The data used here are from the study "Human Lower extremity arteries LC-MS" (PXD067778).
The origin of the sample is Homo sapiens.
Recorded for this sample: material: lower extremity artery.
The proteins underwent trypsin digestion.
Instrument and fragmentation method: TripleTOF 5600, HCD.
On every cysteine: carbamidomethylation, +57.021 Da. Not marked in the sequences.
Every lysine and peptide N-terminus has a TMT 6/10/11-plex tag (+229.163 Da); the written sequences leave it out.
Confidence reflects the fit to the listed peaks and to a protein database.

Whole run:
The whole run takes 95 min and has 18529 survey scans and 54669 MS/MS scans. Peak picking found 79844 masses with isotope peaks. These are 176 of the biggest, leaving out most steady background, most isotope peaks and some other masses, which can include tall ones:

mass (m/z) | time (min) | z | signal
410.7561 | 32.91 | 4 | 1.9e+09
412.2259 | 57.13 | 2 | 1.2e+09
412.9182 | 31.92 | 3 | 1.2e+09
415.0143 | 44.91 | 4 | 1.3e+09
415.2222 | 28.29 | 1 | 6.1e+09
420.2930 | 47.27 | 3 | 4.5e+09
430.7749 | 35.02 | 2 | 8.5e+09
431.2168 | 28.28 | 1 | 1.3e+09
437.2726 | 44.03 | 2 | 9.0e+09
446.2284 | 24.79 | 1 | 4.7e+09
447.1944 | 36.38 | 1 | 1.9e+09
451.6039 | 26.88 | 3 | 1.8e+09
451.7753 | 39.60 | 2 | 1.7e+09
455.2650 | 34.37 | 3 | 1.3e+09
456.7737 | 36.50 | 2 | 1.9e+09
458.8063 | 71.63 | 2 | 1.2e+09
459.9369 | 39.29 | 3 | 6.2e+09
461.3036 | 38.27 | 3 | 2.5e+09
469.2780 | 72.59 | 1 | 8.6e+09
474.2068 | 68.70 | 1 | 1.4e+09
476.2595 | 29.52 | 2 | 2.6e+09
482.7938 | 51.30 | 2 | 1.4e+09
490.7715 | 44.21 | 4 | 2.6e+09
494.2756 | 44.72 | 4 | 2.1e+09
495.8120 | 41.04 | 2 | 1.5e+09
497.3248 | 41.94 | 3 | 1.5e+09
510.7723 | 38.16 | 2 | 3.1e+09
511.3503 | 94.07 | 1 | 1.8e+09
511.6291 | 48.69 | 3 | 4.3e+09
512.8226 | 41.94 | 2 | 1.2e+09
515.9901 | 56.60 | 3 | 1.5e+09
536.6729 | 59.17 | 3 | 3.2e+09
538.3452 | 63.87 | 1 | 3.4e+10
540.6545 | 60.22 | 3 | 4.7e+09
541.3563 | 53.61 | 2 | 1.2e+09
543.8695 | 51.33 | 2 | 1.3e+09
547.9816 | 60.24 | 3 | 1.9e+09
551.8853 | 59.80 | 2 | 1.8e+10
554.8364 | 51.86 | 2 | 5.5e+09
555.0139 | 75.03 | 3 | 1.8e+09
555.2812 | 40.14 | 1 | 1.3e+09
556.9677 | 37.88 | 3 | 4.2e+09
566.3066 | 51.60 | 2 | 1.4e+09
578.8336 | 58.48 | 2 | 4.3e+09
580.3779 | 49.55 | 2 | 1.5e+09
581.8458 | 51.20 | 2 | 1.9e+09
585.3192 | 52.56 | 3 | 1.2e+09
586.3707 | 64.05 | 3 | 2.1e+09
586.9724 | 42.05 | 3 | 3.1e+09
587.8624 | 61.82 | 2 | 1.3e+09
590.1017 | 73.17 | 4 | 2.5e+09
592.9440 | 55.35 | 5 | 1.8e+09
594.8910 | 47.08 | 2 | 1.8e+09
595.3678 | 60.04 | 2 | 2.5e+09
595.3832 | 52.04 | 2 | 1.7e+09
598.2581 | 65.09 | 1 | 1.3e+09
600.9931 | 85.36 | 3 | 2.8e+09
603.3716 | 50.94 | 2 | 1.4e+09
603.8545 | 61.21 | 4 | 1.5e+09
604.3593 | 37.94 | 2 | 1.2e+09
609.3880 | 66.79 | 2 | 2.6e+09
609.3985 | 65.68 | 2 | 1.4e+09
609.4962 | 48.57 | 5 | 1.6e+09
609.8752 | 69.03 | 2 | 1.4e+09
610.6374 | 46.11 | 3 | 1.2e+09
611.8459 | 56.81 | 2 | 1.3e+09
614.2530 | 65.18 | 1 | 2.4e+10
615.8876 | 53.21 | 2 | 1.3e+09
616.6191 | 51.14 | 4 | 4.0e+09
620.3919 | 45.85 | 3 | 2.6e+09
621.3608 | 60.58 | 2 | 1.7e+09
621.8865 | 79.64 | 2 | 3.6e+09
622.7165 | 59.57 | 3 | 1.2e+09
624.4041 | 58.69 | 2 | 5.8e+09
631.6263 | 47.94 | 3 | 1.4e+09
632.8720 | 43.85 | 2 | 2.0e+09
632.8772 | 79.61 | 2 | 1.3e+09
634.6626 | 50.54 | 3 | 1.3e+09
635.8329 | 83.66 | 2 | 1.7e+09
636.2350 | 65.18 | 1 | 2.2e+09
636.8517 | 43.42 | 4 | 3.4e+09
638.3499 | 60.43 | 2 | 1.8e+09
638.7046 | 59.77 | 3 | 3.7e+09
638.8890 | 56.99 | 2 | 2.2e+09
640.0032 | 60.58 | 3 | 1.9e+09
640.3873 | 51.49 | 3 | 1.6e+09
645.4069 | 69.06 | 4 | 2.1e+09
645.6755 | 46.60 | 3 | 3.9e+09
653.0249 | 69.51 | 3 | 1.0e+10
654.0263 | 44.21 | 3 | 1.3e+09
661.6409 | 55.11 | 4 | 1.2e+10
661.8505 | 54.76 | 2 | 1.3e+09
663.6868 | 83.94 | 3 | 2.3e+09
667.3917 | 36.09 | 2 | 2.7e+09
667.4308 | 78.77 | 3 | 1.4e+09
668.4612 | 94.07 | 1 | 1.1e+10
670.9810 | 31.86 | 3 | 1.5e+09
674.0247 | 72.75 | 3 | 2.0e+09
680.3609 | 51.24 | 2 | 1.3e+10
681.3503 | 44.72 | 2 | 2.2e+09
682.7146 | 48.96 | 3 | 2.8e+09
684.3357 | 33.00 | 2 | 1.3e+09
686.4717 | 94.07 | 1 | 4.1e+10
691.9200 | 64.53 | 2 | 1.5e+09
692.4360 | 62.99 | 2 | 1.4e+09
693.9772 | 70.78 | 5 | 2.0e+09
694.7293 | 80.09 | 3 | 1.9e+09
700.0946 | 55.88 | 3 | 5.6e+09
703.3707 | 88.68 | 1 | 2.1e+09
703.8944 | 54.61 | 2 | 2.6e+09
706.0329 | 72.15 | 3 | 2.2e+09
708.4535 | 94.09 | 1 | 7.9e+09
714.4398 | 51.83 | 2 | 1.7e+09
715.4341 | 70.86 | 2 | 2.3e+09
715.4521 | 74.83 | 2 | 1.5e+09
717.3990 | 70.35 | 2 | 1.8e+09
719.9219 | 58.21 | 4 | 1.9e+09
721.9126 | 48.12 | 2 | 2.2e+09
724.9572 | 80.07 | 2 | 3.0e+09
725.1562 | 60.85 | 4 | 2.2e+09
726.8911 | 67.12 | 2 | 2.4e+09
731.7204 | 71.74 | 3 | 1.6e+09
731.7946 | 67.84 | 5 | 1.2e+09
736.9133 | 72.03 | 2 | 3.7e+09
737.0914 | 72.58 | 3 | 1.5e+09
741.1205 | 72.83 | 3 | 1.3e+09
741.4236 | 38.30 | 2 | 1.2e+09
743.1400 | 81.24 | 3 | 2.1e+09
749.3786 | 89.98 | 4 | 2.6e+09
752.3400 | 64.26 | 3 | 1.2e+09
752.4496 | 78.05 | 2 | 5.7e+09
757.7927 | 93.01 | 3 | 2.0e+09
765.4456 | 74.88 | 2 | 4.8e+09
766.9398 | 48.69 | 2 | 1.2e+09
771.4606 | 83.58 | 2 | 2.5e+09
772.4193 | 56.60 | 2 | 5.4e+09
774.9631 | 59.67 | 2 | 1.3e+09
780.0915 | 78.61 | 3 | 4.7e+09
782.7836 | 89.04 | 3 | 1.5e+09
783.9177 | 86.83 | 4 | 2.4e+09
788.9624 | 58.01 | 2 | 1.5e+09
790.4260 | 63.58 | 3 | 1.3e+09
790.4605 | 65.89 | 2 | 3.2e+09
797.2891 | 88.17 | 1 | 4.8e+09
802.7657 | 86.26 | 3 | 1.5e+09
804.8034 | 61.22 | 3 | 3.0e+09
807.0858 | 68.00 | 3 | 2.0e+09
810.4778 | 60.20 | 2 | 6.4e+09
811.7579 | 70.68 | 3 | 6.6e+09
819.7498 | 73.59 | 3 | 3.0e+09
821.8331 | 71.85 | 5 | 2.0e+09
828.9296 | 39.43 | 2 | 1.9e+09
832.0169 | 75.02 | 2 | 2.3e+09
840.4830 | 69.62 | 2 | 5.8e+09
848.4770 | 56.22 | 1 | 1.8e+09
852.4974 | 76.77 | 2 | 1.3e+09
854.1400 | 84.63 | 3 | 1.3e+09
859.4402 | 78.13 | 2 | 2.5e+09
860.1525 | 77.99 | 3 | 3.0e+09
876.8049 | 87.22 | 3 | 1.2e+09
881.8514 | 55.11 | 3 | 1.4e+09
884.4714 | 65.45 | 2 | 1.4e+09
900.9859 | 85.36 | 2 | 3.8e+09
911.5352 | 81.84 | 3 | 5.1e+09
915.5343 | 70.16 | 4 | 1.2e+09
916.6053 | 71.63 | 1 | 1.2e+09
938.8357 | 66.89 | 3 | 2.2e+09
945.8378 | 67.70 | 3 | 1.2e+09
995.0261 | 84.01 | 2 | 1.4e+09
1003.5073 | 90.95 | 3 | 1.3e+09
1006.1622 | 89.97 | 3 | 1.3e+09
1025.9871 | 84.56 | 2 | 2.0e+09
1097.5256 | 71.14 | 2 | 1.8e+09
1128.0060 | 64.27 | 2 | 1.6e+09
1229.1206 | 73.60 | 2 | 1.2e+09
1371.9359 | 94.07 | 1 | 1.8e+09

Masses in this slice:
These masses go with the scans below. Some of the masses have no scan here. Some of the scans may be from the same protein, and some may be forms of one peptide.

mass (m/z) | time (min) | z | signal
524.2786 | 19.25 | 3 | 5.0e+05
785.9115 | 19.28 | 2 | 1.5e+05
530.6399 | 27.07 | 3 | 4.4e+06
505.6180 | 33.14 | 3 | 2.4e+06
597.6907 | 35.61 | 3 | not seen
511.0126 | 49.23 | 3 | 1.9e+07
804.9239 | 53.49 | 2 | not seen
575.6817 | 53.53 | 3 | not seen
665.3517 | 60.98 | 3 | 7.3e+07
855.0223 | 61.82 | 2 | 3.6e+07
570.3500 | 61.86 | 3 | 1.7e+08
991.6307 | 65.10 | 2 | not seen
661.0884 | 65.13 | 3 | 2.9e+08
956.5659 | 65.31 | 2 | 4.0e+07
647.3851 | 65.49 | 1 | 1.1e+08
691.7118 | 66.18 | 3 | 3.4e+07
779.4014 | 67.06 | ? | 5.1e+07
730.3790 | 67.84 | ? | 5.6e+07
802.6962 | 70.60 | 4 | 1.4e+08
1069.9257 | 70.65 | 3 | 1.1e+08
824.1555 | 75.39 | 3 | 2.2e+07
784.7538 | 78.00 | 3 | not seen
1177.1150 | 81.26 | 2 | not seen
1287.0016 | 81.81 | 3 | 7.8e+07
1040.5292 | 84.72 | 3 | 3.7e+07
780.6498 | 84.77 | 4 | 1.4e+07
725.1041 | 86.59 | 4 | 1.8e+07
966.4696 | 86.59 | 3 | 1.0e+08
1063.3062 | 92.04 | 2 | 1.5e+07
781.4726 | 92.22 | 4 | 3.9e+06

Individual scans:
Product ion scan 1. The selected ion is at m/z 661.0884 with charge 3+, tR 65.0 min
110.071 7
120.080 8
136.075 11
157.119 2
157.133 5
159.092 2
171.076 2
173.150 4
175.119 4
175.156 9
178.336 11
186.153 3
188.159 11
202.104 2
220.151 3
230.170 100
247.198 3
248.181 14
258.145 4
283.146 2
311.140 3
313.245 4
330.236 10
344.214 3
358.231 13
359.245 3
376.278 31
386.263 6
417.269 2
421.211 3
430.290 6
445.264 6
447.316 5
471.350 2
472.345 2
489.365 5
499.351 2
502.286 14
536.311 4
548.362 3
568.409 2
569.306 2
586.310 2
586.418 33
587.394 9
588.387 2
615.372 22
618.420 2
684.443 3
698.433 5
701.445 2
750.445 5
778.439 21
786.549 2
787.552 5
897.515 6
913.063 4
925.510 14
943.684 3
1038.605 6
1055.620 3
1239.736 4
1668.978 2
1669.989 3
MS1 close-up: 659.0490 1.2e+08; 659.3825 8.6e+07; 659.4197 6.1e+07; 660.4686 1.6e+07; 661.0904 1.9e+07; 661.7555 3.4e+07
Proposed peptide: QSGLYFIKPLK - 0.99
From: Fibrinogen gamma chain (FGG, P02679)
Annotation:
376.278 → y1 +K
489.365 → y2 +L
586.418 → y3 +P
943.684 → y4 +K
472.345 → y4++
358.231 → b1 +Q
445.264 → b2 +S
502.286 → b3 +G
615.372 → b4 +L
778.439 → b5 +Y
925.510 → b6 +F
1038.605 → b7 +I
698.433 → b8++ +K
568.409 → y3-H2O
330.236 → a1
417.269 → a2
750.445 → a5
897.515 → a6
258.145 → SGL internal
283.146 → YF-CO internal
311.140 → YF internal
421.211 → SGLY internal
618.420 → FIK internal
120.080 → immonium F
136.075 → immonium Y
230.170 → cleaved tag

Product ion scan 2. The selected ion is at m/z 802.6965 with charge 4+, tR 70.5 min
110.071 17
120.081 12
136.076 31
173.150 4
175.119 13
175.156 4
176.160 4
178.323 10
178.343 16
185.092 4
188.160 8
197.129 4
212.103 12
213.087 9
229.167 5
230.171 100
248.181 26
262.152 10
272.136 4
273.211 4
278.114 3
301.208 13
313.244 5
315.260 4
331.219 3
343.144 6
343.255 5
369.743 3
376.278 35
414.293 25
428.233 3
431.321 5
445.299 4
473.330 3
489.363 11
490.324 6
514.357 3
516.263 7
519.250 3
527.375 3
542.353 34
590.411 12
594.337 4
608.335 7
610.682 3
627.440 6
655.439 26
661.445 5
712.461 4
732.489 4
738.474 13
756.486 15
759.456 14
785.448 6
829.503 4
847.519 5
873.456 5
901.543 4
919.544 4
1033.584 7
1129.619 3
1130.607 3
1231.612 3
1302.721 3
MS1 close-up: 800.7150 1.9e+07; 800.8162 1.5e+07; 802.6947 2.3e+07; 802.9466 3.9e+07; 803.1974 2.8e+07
Proposed peptide: AIQLTYNPDESSKPNMIDAATLK - 0.99
From: Fibrinogen gamma chain (FGG, P02679)
Annotation:
376.278 → y1 +K
489.363 → y2 +L
590.411 → y3 +T
661.445 → y4 +A
732.489 → y5 +A
847.519 → y6 +D
1302.721 → y10
301.208 → b1 +A
414.293 → b2 +I
542.353 → b3 +Q
655.439 → b4 +L
756.486 → b5 +T
919.544 → b6 +Y
1033.584 → b7 +N
829.503 → y6-H2O
594.337 → y9-H2O++
738.474 → b5-H2O
901.543 → b6-H2O
273.211 → a1
514.357 → a3
627.440 → a4
185.092 → PD-CO internal
212.103 → NP internal
213.087 → PD internal
278.114 → YN internal
343.144 → PNM internal
445.299 → SK internal
873.456 → PDESSK internal
136.076 → immonium Y
230.171 → cleaved tag

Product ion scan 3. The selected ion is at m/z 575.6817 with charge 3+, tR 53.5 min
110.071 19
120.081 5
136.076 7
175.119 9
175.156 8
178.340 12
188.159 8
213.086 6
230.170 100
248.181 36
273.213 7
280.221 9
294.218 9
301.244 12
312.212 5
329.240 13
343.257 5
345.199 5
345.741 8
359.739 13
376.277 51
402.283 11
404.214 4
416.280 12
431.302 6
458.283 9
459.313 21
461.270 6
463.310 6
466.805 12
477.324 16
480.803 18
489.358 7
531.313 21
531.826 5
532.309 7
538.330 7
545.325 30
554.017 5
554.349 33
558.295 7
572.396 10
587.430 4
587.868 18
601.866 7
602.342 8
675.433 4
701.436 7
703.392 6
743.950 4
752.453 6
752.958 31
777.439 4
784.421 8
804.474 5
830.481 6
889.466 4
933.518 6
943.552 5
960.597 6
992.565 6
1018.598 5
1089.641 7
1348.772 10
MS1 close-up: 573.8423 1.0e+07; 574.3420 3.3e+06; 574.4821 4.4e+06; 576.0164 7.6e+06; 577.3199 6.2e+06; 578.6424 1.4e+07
Proposed peptide: KMLEEIM(ox)K - 0.99
From: Fibrinogen gamma chain (FGG, P02679)
Annotation:
376.277 → y1 +K
587.430 → b1 +K
294.218 → b1++
359.739 → b2++ +M
416.280 → b3++ +L
960.597 → b4 +E
480.803 → b4++
1089.641 → b5 +E
545.325 → b5++
601.866 → b6++ +I
459.313 → y2-CH4SO
572.396 → y3-CH4SO
830.481 → y5-CH4SO
554.349 → prec-CH4SO+++
230.170 → cleaved tag

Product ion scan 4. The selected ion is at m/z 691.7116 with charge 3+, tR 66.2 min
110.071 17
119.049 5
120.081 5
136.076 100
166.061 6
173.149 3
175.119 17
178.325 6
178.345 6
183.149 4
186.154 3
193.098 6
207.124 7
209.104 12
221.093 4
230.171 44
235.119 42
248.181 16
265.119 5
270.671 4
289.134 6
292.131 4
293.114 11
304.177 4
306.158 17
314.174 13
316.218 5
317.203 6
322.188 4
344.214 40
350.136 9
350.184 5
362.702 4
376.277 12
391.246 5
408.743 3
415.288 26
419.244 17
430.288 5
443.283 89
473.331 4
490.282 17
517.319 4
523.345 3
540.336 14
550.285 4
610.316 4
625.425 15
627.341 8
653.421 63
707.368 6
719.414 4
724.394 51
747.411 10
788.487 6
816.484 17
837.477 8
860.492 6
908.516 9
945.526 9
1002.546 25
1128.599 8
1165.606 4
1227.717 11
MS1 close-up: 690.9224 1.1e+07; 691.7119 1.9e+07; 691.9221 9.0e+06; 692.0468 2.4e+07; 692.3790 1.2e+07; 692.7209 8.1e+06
Proposed peptide: LDHEIRMREGACK - 0.85
From: Rhotekin (RTKN, Q9BST9)
Annotation:
376.277 → y1 +K
304.177 → y3++ +AC
724.394 → b4
362.702 → b4++
837.477 → b5 +I
419.244 → b5++
610.316 → y8-NH3++
430.288 → a2
110.071 → immonium H

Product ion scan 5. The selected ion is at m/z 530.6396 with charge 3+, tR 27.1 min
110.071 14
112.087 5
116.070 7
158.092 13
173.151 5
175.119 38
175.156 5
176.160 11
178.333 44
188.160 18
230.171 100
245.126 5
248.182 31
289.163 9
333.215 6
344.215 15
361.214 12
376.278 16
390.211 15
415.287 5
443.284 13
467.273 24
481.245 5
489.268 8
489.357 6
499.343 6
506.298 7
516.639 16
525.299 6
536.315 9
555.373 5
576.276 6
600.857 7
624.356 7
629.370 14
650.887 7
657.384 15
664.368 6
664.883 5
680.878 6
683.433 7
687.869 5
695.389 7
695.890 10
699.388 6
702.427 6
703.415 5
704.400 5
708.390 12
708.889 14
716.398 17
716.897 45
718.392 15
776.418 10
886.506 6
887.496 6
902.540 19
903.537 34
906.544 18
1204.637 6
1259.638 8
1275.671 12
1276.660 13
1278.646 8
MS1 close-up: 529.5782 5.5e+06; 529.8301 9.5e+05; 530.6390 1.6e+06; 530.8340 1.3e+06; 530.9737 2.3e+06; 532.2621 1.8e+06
Proposed peptide: NVVDKGEGASR - 0.99
From: Tensin-1 (TNS1, Q9HBL0)
Annotation:
175.119 → y1 +R
390.211 → y4 +GAS
576.276 → y6 +GE
467.273 → y7++ +K
344.215 → b1 +N
443.284 → b2 +V
657.384 → b4 +VD
600.857 → b7++ +KGE
629.370 → b8++ +G
664.883 → b9++ +A
158.092 → y1-NH3
245.126 → y2-NH3
699.388 → b10-H2O++
415.287 → a2
112.087 → immonium R-NH3
230.171 → cleaved tag

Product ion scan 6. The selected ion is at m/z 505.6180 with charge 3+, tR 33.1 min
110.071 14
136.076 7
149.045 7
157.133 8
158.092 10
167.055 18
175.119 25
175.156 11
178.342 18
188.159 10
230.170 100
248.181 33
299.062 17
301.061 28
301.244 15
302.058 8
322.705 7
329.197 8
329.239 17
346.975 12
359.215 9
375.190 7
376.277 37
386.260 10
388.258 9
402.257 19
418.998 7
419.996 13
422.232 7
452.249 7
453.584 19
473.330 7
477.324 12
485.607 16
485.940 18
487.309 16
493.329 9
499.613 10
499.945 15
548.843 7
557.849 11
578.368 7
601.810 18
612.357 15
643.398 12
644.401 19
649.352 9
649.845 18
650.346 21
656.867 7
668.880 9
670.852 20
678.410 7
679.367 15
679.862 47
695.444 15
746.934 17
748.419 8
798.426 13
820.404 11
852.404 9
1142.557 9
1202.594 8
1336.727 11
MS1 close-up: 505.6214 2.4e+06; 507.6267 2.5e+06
Proposed peptide: VGPEADKYR with a sodium ion in place of a proton (+21.982 Da); the site is not settled - 0.90
From: Fibrinogen gamma chain (FGG, P02679)
Annotation:
175.119 → y1 +R
695.444 → y3 +KY
452.249 → y5++ +AD(na)
329.239 → b1 +V
386.260 → b2 +G
612.357 → b4 +PE
820.404 → b6 +AD(na)
158.092 → y1-NH3
678.410 → y3-NH3
301.244 → a1
499.613 → prec-H2O+++
499.945 → prec-NH3+++
136.076 → immonium Y
230.170 → cleaved tag

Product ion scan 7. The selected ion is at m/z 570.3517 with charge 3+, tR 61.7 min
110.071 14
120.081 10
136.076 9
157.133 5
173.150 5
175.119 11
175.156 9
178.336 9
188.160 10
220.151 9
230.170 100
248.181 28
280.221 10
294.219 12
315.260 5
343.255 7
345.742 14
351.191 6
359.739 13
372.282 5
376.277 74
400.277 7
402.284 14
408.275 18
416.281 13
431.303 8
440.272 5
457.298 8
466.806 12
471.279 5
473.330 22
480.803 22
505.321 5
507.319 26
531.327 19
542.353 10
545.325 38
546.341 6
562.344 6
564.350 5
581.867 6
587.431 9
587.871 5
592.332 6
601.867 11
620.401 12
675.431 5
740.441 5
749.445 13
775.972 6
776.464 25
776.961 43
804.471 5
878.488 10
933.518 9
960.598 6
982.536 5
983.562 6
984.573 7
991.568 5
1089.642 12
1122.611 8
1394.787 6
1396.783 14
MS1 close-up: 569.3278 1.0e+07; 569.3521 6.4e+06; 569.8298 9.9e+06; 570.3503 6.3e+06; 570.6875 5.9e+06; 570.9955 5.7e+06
Against scan 3, the neutral mass is about 15.99 Da lighter. Shared peaks include that scan's b2++, b3++, b4, b4++, b5, b5++, b6++ and y1.
Proposed peptide: KMLEEIMK - 0.99
From: Fibrinogen gamma chain (FGG, P02679)
Annotation:
376.277 → y1 +K
507.319 → y2 +M
620.401 → y3 +I
749.445 → y4 +E
878.488 → y5 +E
991.568 → y6 +L
1122.611 → y7 +M
587.431 → b1 +K
294.219 → b1++
359.739 → b2++ +M
416.281 → b3++ +L
960.598 → b4 +E
480.803 → b4++
1089.642 → b5 +E
545.325 → b5++
601.867 → b6++ +I
564.350 → prec-H2O+++
230.170 → cleaved tag

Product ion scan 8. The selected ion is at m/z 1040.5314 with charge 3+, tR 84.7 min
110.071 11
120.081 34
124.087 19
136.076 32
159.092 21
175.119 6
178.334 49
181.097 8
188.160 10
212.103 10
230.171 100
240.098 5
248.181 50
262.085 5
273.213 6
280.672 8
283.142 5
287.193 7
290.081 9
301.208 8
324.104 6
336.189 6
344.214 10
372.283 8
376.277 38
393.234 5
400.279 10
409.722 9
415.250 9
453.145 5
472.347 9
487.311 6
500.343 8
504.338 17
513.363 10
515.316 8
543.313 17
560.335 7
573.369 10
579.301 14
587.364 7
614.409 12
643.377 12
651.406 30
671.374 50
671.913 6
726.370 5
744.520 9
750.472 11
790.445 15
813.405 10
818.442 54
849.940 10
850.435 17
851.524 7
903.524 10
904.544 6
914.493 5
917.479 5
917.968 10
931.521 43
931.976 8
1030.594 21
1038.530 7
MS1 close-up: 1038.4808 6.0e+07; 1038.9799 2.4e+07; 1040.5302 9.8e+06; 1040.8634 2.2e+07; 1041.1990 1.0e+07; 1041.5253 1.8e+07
Proposed peptide: ANQQFLVYCEIDGSGNGWTVFQK - 0.99
From: Fibrinogen gamma chain (FGG, P02679)
Annotation:
376.277 → y1 +K
504.338 → y2 +Q
651.406 → y3 +F
750.472 → y4 +V
851.524 → y5 +T
301.208 → b1 +A
415.250 → b2 +N
543.313 → b3 +Q
671.374 → b4 +Q
818.442 → b5 +F
931.521 → b6 +L
1030.594 → b7 +V
487.311 → y2-NH3
914.493 → b6-NH3
273.213 → a1
515.316 → a3
643.377 → a4
790.445 → a5
903.524 → a6
262.085 → CE-CO internal
290.081 → CE internal
324.104 → YC internal
453.145 → YCE internal
120.081 → immonium F
136.076 → immonium Y
159.092 → immonium W
230.171 → cleaved tag

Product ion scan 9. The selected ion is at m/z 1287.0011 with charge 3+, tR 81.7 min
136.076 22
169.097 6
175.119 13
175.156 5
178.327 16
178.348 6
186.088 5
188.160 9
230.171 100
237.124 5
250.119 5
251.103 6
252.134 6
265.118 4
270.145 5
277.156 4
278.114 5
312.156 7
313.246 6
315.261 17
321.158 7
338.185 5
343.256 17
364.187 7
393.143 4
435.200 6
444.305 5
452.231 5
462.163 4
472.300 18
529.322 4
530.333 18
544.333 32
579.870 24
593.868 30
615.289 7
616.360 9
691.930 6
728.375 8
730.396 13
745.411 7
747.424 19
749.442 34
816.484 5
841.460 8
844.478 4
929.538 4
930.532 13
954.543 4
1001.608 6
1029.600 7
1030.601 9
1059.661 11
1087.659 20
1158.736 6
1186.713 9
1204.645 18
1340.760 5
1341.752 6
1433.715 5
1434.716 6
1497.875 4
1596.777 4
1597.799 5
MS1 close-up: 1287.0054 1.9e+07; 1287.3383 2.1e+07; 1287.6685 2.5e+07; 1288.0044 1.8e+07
Proposed peptide: unknown

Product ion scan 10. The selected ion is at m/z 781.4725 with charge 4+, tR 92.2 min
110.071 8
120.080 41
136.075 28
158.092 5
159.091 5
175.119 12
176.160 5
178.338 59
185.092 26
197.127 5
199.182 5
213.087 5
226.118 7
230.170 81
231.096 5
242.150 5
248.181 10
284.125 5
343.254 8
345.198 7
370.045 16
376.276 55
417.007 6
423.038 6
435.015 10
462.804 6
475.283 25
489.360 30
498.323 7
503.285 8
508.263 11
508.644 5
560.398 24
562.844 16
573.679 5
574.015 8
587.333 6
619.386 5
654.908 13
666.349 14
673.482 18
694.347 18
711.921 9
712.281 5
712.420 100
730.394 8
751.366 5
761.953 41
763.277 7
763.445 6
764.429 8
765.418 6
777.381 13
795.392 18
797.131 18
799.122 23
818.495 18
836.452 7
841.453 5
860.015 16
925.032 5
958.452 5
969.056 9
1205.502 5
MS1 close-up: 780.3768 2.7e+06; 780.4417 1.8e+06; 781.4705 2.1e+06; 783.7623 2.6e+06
Proposed peptide: TKVHAELADVLTEAVVDSILAIK - 0.99
From: T-complex protein 1 subunit zeta (CCT6A, P40227)
Annotation:
376.276 → y1 +K
489.360 → y2 +I
560.398 → y3 +A
673.482 → y4 +L
462.804 → b4++
498.323 → b5++ +A
562.844 → b6++ +E
619.386 → b7++ +L
654.908 → b8++ +A
712.420 → b9++ +D
475.283 → b9+++
761.953 → b10++ +V
818.495 → b11++ +L
969.056 → b14++ +TEA
860.015 → b12-H2O++
925.032 → b13-NH3++
213.087 → TE-H2O internal
231.096 → TE internal
110.071 → immonium H
230.170 → cleaved tag

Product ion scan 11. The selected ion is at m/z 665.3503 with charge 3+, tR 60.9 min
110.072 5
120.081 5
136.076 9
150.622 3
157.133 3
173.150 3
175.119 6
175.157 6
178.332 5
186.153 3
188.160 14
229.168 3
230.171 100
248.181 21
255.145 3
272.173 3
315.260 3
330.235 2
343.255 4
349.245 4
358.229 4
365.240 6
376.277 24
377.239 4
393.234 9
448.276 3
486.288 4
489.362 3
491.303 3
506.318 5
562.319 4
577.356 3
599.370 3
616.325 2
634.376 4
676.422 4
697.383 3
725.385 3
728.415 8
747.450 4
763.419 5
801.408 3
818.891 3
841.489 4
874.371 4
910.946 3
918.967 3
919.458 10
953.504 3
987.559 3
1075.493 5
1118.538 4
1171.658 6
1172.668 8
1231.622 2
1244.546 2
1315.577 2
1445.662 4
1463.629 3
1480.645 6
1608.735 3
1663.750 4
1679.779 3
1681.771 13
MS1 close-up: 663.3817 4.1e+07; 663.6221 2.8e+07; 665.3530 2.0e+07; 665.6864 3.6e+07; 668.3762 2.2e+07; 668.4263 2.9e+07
Proposed peptide: no confident match

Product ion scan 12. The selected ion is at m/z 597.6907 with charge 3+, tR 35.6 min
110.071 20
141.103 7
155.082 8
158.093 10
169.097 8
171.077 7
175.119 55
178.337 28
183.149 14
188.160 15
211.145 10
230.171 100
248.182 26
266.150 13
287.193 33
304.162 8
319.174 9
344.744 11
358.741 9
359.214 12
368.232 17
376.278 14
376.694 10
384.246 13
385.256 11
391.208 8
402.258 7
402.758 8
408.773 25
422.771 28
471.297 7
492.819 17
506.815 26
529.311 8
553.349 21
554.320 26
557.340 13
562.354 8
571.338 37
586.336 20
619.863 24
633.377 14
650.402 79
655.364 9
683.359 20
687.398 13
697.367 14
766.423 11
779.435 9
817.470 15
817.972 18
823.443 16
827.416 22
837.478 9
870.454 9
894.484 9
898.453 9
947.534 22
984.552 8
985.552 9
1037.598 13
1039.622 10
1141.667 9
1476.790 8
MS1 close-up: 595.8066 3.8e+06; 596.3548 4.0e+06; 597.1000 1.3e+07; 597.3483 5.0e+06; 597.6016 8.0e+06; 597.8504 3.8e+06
Proposed peptide: EKQPAEPPAPLR - 0.99
From: Tensin-1 (TNS1, Q9HBL0)
Annotation:
175.119 → y1 +R
385.256 → y3 +PL
553.349 → y5 +PA
650.402 → y6 +P
947.534 → y9 +PAE
359.214 → b1 +E
358.741 → b2++ +K
422.771 → b3++ +Q
471.297 → b4++ +P
506.815 → b5++ +A
1141.667 → b6 +E
571.338 → b6++
619.863 → b7++ +P
158.093 → y1-NH3
368.232 → y3-NH3
633.377 → y6-NH3
266.150 → PPA internal
230.171 → cleaved tag

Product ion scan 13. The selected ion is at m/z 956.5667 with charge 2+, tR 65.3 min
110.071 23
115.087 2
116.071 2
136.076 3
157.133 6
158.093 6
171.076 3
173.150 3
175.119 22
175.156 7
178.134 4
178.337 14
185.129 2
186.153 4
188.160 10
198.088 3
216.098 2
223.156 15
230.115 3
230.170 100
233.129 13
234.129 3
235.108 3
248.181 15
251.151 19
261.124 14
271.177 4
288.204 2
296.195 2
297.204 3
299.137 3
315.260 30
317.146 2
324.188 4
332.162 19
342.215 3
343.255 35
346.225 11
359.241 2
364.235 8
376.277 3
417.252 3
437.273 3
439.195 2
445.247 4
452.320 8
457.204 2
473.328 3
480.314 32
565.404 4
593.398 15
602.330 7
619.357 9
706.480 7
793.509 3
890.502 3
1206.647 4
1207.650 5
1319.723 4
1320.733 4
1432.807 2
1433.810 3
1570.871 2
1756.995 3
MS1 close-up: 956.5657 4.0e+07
Proposed peptide: IHLISTQSAIPYALR - 0.99
From: Fibrinogen gamma chain (FGG, P02679)
Annotation:
175.119 → y1 +R
288.204 → y2 +L
359.241 → y3 +A
619.357 → y5 +PY
890.502 → y8 +SAI
1206.647 → y11 +STQ
1319.723 → y12 +I
1432.807 → y13 +L
343.255 → b1 +I
480.314 → b2 +H
593.398 → b3 +L
706.480 → b4 +I
793.509 → b5 +S
158.093 → y1-NH3
271.177 → y2-NH3
342.215 → y3-NH3
602.330 → y5-NH3
315.260 → a1
452.320 → a2
565.404 → a3
157.133 → AI-CO internal
185.129 → AI internal
198.088 → QS-H2O internal
216.098 → QS internal
223.156 → HL-CO internal
230.115 → TQ internal
233.129 → PY-CO internal
235.108 → YA internal
251.151 → HL internal
261.124 → PY internal
299.137 → STQ-H2O internal
317.146 → STQ internal
332.162 → PYA internal
364.235 → HLI internal
445.247 → AIPY internal
110.071 → immonium H
136.076 → immonium Y
230.170 → cleaved tag
1207.650 → y11 13C
1320.733 → y12 13C
1433.810 → y13 13C

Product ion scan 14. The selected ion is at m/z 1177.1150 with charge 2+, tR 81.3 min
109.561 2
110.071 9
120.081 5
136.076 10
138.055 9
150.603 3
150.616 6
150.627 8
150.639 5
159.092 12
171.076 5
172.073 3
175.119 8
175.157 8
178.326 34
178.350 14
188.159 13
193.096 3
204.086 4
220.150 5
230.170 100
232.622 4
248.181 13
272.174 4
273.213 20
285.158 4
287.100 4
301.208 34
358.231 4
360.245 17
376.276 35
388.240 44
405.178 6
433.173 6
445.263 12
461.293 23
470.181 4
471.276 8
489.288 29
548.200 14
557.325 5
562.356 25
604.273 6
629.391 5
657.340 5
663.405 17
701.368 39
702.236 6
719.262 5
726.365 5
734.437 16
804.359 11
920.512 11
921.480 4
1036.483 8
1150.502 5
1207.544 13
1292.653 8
Proposed peptide: ASTPN(deam)GYDNGIIWATWK - 0.98
From: Fibrinogen gamma chain (FGG, P02679)
Annotation:
376.276 → y1 +K
562.356 → y2 +W
663.405 → y3 +T
734.437 → y4 +A
920.512 → y5 +W
301.208 → b1 +A
388.240 → b2 +S
489.288 → b3 +T
701.368 → b5 +PN(deam)
1036.483 → b8 +GYD
1207.544 → b10 +NG
471.276 → b3-H2O
273.213 → a1
360.245 → a2
461.293 → a3
172.073 → NG internal
285.158 → NGI internal
287.100 → DNG internal
433.173 → PN(deam)GY internal
548.200 → PN(deam)GYD internal
136.076 → immonium Y
159.092 → immonium W
230.170 → cleaved tag

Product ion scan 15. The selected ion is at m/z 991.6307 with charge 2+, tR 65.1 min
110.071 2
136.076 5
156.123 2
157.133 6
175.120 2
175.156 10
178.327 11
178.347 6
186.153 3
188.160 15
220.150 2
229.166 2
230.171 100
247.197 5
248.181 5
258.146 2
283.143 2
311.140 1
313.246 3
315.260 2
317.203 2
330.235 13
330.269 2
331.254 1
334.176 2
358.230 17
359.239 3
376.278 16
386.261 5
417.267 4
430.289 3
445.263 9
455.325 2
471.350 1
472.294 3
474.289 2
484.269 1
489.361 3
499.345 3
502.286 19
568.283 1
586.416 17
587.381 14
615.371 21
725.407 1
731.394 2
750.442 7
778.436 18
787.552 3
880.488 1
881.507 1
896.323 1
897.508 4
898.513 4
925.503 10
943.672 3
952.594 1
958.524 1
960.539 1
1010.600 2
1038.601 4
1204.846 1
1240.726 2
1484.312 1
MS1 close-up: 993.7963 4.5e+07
Proposed peptide: QSGLYFIKPLK via the M+1 peak - 0.99
From: Fibrinogen gamma chain (FGG, P02679)
Annotation:
376.278 → y1 +K
489.361 → y2 +L
586.416 → y3 +P
943.672 → y4 +K
358.230 → b1 +Q
445.263 → b2 +S
502.286 → b3 +G
615.371 → b4 +L
778.436 → b5 +Y
925.503 → b6 +F
471.350 → y2-H2O
484.269 → b3-H2O
330.235 → a1
417.267 → a2
474.289 → a3
750.442 → a5
897.508 → a6
258.146 → SGL internal
334.176 → GLY internal
136.076 → immonium Y
230.171 → cleaved tag
898.513 → a6 13C

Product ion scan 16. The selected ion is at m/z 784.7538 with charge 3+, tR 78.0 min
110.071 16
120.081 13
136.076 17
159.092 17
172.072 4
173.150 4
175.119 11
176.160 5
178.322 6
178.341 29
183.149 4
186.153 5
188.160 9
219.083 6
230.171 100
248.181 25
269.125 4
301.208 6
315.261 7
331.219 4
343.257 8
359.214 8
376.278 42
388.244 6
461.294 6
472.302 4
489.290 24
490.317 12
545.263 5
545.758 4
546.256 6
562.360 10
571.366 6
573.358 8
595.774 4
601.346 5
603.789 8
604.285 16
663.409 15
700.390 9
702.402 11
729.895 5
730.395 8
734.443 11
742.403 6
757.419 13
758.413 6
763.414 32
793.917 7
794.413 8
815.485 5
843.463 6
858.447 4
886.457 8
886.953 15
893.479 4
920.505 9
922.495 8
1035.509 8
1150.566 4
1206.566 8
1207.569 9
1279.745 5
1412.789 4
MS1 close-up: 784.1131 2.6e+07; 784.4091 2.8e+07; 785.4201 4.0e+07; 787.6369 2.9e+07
Compared with scan 14, the neutral mass is about 0.98 Da lighter. Recurring here: that scan's b1, b2, b3, y1, y2, y3 and y4. Shifted by that mass: that scan's b5 to 700.390, b8 to 1035.509, b10 to 1206.566.
Proposed peptide: ASTPNGYDNGIIWATWK - 0.99
From: Fibrinogen gamma chain (FGG, P02679)
Annotation:
376.278 → y1 +K
562.360 → y2 +W
663.409 → y3 +T
734.443 → y4 +A
301.208 → b1 +A
388.244 → b2 +S
489.290 → b3 +T
700.390 → b5 +PN
757.419 → b6 +G
1035.509 → b8 +YD
1206.566 → b10 +NG
359.214 → y4-NH3++
461.294 → a3
269.125 → PNG internal
136.076 → immonium Y
159.092 → immonium W
230.171 → cleaved tag
1207.569 → b10 13C

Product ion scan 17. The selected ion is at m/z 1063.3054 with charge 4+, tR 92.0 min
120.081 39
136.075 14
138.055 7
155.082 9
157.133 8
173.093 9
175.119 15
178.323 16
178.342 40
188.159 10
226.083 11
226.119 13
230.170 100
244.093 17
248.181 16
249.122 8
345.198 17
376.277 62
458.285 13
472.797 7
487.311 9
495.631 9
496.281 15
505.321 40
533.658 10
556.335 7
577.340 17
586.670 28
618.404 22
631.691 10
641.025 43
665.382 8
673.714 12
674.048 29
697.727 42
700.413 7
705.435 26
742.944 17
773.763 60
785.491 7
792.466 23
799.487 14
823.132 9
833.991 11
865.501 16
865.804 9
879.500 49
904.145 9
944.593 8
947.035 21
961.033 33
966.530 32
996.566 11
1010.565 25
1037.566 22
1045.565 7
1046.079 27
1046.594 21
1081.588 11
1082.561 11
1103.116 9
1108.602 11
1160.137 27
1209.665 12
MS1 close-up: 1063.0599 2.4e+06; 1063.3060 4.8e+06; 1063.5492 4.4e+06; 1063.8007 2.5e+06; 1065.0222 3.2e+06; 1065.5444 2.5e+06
Proposed peptide: no peptide assigned

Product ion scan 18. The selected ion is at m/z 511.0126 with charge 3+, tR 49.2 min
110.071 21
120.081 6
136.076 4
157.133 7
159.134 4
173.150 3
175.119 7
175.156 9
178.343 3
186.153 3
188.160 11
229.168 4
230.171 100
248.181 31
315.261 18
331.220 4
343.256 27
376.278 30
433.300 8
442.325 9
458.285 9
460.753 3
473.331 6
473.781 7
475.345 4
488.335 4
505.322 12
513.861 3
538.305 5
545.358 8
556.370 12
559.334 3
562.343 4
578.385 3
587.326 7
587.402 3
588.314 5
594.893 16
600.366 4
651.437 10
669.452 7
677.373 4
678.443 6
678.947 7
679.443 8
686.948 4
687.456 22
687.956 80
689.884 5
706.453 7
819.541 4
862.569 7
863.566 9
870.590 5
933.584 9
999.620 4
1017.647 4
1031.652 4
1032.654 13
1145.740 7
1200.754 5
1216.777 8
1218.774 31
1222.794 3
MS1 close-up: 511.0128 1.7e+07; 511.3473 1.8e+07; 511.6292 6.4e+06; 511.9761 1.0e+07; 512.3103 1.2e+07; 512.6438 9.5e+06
Proposed peptide: IVNLKEK - 0.99
From: Fibrinogen gamma chain (FGG, P02679)
Annotation:
376.278 → y1 +K
505.322 → y2 +E
488.335 → y4++ +LK
545.358 → y5++ +N
594.893 → y6++ +V
343.256 → b1 +I
442.325 → b2 +V
556.370 → b3 +N
669.452 → b4 +L
513.861 → b5++ +K
578.385 → b6++ +E
651.437 → b4-H2O
315.261 → a1
230.171 → cleaved tag

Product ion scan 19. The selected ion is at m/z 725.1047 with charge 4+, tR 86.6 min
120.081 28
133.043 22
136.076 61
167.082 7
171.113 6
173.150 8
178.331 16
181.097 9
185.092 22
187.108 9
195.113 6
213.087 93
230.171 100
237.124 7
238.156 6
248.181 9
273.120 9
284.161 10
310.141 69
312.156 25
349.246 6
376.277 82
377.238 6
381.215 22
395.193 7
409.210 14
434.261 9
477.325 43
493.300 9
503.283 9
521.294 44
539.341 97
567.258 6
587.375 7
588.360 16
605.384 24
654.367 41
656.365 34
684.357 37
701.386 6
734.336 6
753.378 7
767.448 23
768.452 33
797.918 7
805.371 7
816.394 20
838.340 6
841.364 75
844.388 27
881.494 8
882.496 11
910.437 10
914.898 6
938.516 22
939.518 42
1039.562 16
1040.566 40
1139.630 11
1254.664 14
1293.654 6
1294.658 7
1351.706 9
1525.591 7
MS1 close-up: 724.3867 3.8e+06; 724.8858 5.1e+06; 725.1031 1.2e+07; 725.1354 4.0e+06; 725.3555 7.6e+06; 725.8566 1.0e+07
Proposed peptide: FGSYCPTTCGIADFLSTYQTK plus a sodium ion in place of a proton (+21.982 Da), site not determined - 0.90
From: Fibrinogen gamma chain (FGG, P02679)
Annotation:
376.277 → y1 +K
477.325 → y2 +T
605.384 → y3 +Q
768.452 → y4 +Y
797.918 → y12++
377.238 → b1 +F
434.261 → b2 +G
521.294 → b3 +S
684.357 → b4 +Y
844.388 → b5 +C
587.375 → y3-H2O
588.360 → y3-NH3
938.516 → y6-H2O
503.283 → b3-H2O
349.246 → a1
493.300 → a3
656.365 → a4
816.394 → a5
120.081 → immonium F
133.043 → immonium C(cam)
136.076 → immonium Y
230.171 → cleaved tag

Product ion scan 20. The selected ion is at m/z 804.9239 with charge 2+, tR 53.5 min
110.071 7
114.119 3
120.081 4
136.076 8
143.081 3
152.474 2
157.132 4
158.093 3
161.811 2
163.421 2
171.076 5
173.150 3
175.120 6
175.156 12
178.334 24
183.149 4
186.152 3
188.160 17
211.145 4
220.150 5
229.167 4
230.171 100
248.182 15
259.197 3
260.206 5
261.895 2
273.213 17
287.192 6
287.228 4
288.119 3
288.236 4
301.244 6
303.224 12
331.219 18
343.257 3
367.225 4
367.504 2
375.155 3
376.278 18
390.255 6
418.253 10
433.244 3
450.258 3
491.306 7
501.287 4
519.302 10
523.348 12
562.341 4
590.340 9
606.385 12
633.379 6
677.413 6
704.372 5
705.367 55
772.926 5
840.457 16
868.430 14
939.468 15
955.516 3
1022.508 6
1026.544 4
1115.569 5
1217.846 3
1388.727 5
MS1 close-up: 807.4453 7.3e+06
Proposed peptide: TSTADYAM(ox)FK - 0.99
From: Fibrinogen gamma chain (FGG, P02679)
Annotation:
376.278 → y1 +K
523.348 → y2 +F
331.219 → b1 +T
418.253 → b2 +S
519.302 → b3 +T
590.340 → b4 +A
705.367 → b5 +D
868.430 → b6 +Y
939.468 → b7 +A
606.385 → y3-CH4SO
955.516 → y6-CH4SO
501.287 → b3-H2O
1022.508 → b8-CH4SO
303.224 → a1
390.255 → a2
491.306 → a3
562.341 → a4
772.926 → prec-CH4SO++
288.119 → TAD internal
375.155 → STAD internal
120.081 → immonium F
136.076 → immonium Y
230.171 → cleaved tag

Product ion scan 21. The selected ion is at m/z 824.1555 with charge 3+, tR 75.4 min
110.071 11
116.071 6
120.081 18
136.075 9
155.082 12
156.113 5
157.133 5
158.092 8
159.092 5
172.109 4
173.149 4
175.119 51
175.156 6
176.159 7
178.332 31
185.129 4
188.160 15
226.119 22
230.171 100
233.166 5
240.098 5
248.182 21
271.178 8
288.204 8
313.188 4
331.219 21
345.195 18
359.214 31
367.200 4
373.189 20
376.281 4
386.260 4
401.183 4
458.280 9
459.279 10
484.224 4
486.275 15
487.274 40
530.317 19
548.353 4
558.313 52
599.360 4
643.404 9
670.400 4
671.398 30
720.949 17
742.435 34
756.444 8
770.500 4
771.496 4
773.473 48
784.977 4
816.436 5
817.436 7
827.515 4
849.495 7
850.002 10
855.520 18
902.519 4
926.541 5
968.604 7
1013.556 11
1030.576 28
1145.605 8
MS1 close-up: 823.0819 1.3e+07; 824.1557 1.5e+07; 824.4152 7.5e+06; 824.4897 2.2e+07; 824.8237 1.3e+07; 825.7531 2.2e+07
Proposed peptide: EQAIALLKDQEPGAFIIR - 0.99
From: Tensin-1 (TNS1, Q9HBL0)
Annotation:
175.119 → y1 +R
288.204 → y2 +I
548.353 → y4 +FI
773.473 → y7 +PGA
902.519 → y8 +E
1030.576 → y9 +Q
1145.605 → y10 +D
359.214 → b1 +E
487.274 → b2 +Q
558.313 → b3 +A
671.398 → b4 +I
742.435 → b5 +A
855.520 → b6 +L
968.604 → b7 +L
720.949 → b9++ +KD
784.977 → b10++ +Q
849.495 → b11++ +E
926.541 → b13++ +PG
158.092 → y1-NH3
271.178 → y2-NH3
756.444 → y7-NH3
1013.556 → y9-NH3
331.219 → a1
459.279 → a2
530.317 → a3
643.404 → a4
155.082 → PG internal
157.133 → AI-CO internal
185.129 → AI internal
226.119 → PGA internal
313.188 → QAI internal
373.189 → PGAF internal
486.275 → PGAFI internal
599.360 → PGAFII internal
120.081 → immonium F
230.171 → cleaved tag
850.002 → b11++ 13C

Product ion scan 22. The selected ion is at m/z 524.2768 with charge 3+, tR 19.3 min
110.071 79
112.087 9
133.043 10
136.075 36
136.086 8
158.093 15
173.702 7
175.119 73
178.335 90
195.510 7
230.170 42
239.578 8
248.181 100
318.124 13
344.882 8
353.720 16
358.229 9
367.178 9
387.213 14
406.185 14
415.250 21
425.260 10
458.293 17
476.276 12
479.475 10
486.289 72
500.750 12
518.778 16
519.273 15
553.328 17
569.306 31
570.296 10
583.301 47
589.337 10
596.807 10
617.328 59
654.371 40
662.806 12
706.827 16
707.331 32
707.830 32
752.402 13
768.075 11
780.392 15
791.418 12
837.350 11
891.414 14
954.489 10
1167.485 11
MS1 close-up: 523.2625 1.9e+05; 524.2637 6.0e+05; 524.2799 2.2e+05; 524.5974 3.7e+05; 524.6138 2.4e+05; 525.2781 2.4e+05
Proposed peptide: QGAMYHTQHLR - 0.99
From: Tensin-1 (TNS1, Q9HBL0)
Annotation:
175.119 → y1 +R
425.260 → y3 +HL
654.371 → y5 +TQ
954.489 → y7 +YH
358.229 → b1 +Q
415.250 → b2 +G
486.289 → b3 +A
617.328 → b4 +M
780.392 → b5 +Y
158.093 → y1-NH3
387.213 → y6-H2O++
500.750 → b7-H2O++
458.293 → a3
589.337 → a4
110.071 → immonium H
112.087 → immonium R-NH3
136.075 → immonium Y
230.170 → cleaved tag

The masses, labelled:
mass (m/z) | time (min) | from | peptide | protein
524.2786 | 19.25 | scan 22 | QGAMYHTQHLR | TNS1
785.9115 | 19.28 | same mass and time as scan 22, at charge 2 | QGAMYHTQHLR | TNS1
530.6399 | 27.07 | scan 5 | NVVDKGEGASR | TNS1
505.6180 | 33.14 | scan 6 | VGPEADKYR with a sodium ion in place of a proton (+21.982 Da) (unlocalised) | FGG
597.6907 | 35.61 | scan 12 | EKQPAEPPAPLR | TNS1
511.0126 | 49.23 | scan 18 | IVNLKEK | FGG
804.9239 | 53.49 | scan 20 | TSTADYAM(ox)FK | FGG
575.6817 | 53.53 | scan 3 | KMLEEIM(ox)K | FGG
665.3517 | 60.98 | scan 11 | not assigned | -
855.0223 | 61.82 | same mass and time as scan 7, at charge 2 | KMLEEIMK | FGG
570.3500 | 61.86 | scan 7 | KMLEEIMK | FGG
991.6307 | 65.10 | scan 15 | QSGLYFIKPLK via the M+1 peak | FGG
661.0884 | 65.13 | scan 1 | QSGLYFIKPLK | FGG
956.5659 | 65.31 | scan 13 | IHLISTQSAIPYALR | FGG
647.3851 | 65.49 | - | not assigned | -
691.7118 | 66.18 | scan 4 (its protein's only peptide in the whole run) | LDHEIRMREGACK | RTKN (rests on one peptide)
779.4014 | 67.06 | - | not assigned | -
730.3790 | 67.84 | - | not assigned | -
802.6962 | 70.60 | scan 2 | AIQLTYNPDESSKPNMIDAATLK | FGG
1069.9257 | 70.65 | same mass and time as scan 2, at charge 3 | AIQLTYNPDESSKPNMIDAATLK | FGG
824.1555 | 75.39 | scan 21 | EQAIALLKDQEPGAFIIR | TNS1
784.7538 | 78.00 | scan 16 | ASTPNGYDNGIIWATWK | FGG
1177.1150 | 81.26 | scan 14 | ASTPN(deam)GYDNGIIWATWK | FGG
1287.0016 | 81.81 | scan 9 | not assigned | -
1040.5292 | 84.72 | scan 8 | ANQQFLVYCEIDGSGNGWTVFQK | FGG
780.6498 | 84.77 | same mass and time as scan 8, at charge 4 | ANQQFLVYCEIDGSGNGWTVFQK | FGG
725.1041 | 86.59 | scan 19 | FGSYCPTTCGIADFLSTYQTK and a sodium ion in place of a proton (+21.982 Da), position not fixed by the fragments | FGG
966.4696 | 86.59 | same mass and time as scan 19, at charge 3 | FGSYCPTTCGIADFLSTYQTK, carrying a sodium ion in place of a proton (+21.982 Da) at an undetermined site | FGG
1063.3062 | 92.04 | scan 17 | not assigned | -
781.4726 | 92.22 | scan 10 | TKVHAELADVLTEAVVDSILAIK | CCT6A

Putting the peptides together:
- Scans 1, 2, 3, 6, 7, 8, 13, 14, 15, 16, 18, 19 and 20: 10 peptides of Fibrinogen gamma chain (FGG, P02679). These scans cover residues 41-61, 89-111, 114-121, 147-153, 189-222, 259-273, 283-301 and 383-399 of its 453 residues.
- Scans 5, 12, 21 and 22: 4 peptides of Tensin-1 (TNS1, Q9HBL0). These scans cover residues 86-96, 579-589, 1008-1019 and 1575-1592 of its 1839 residues.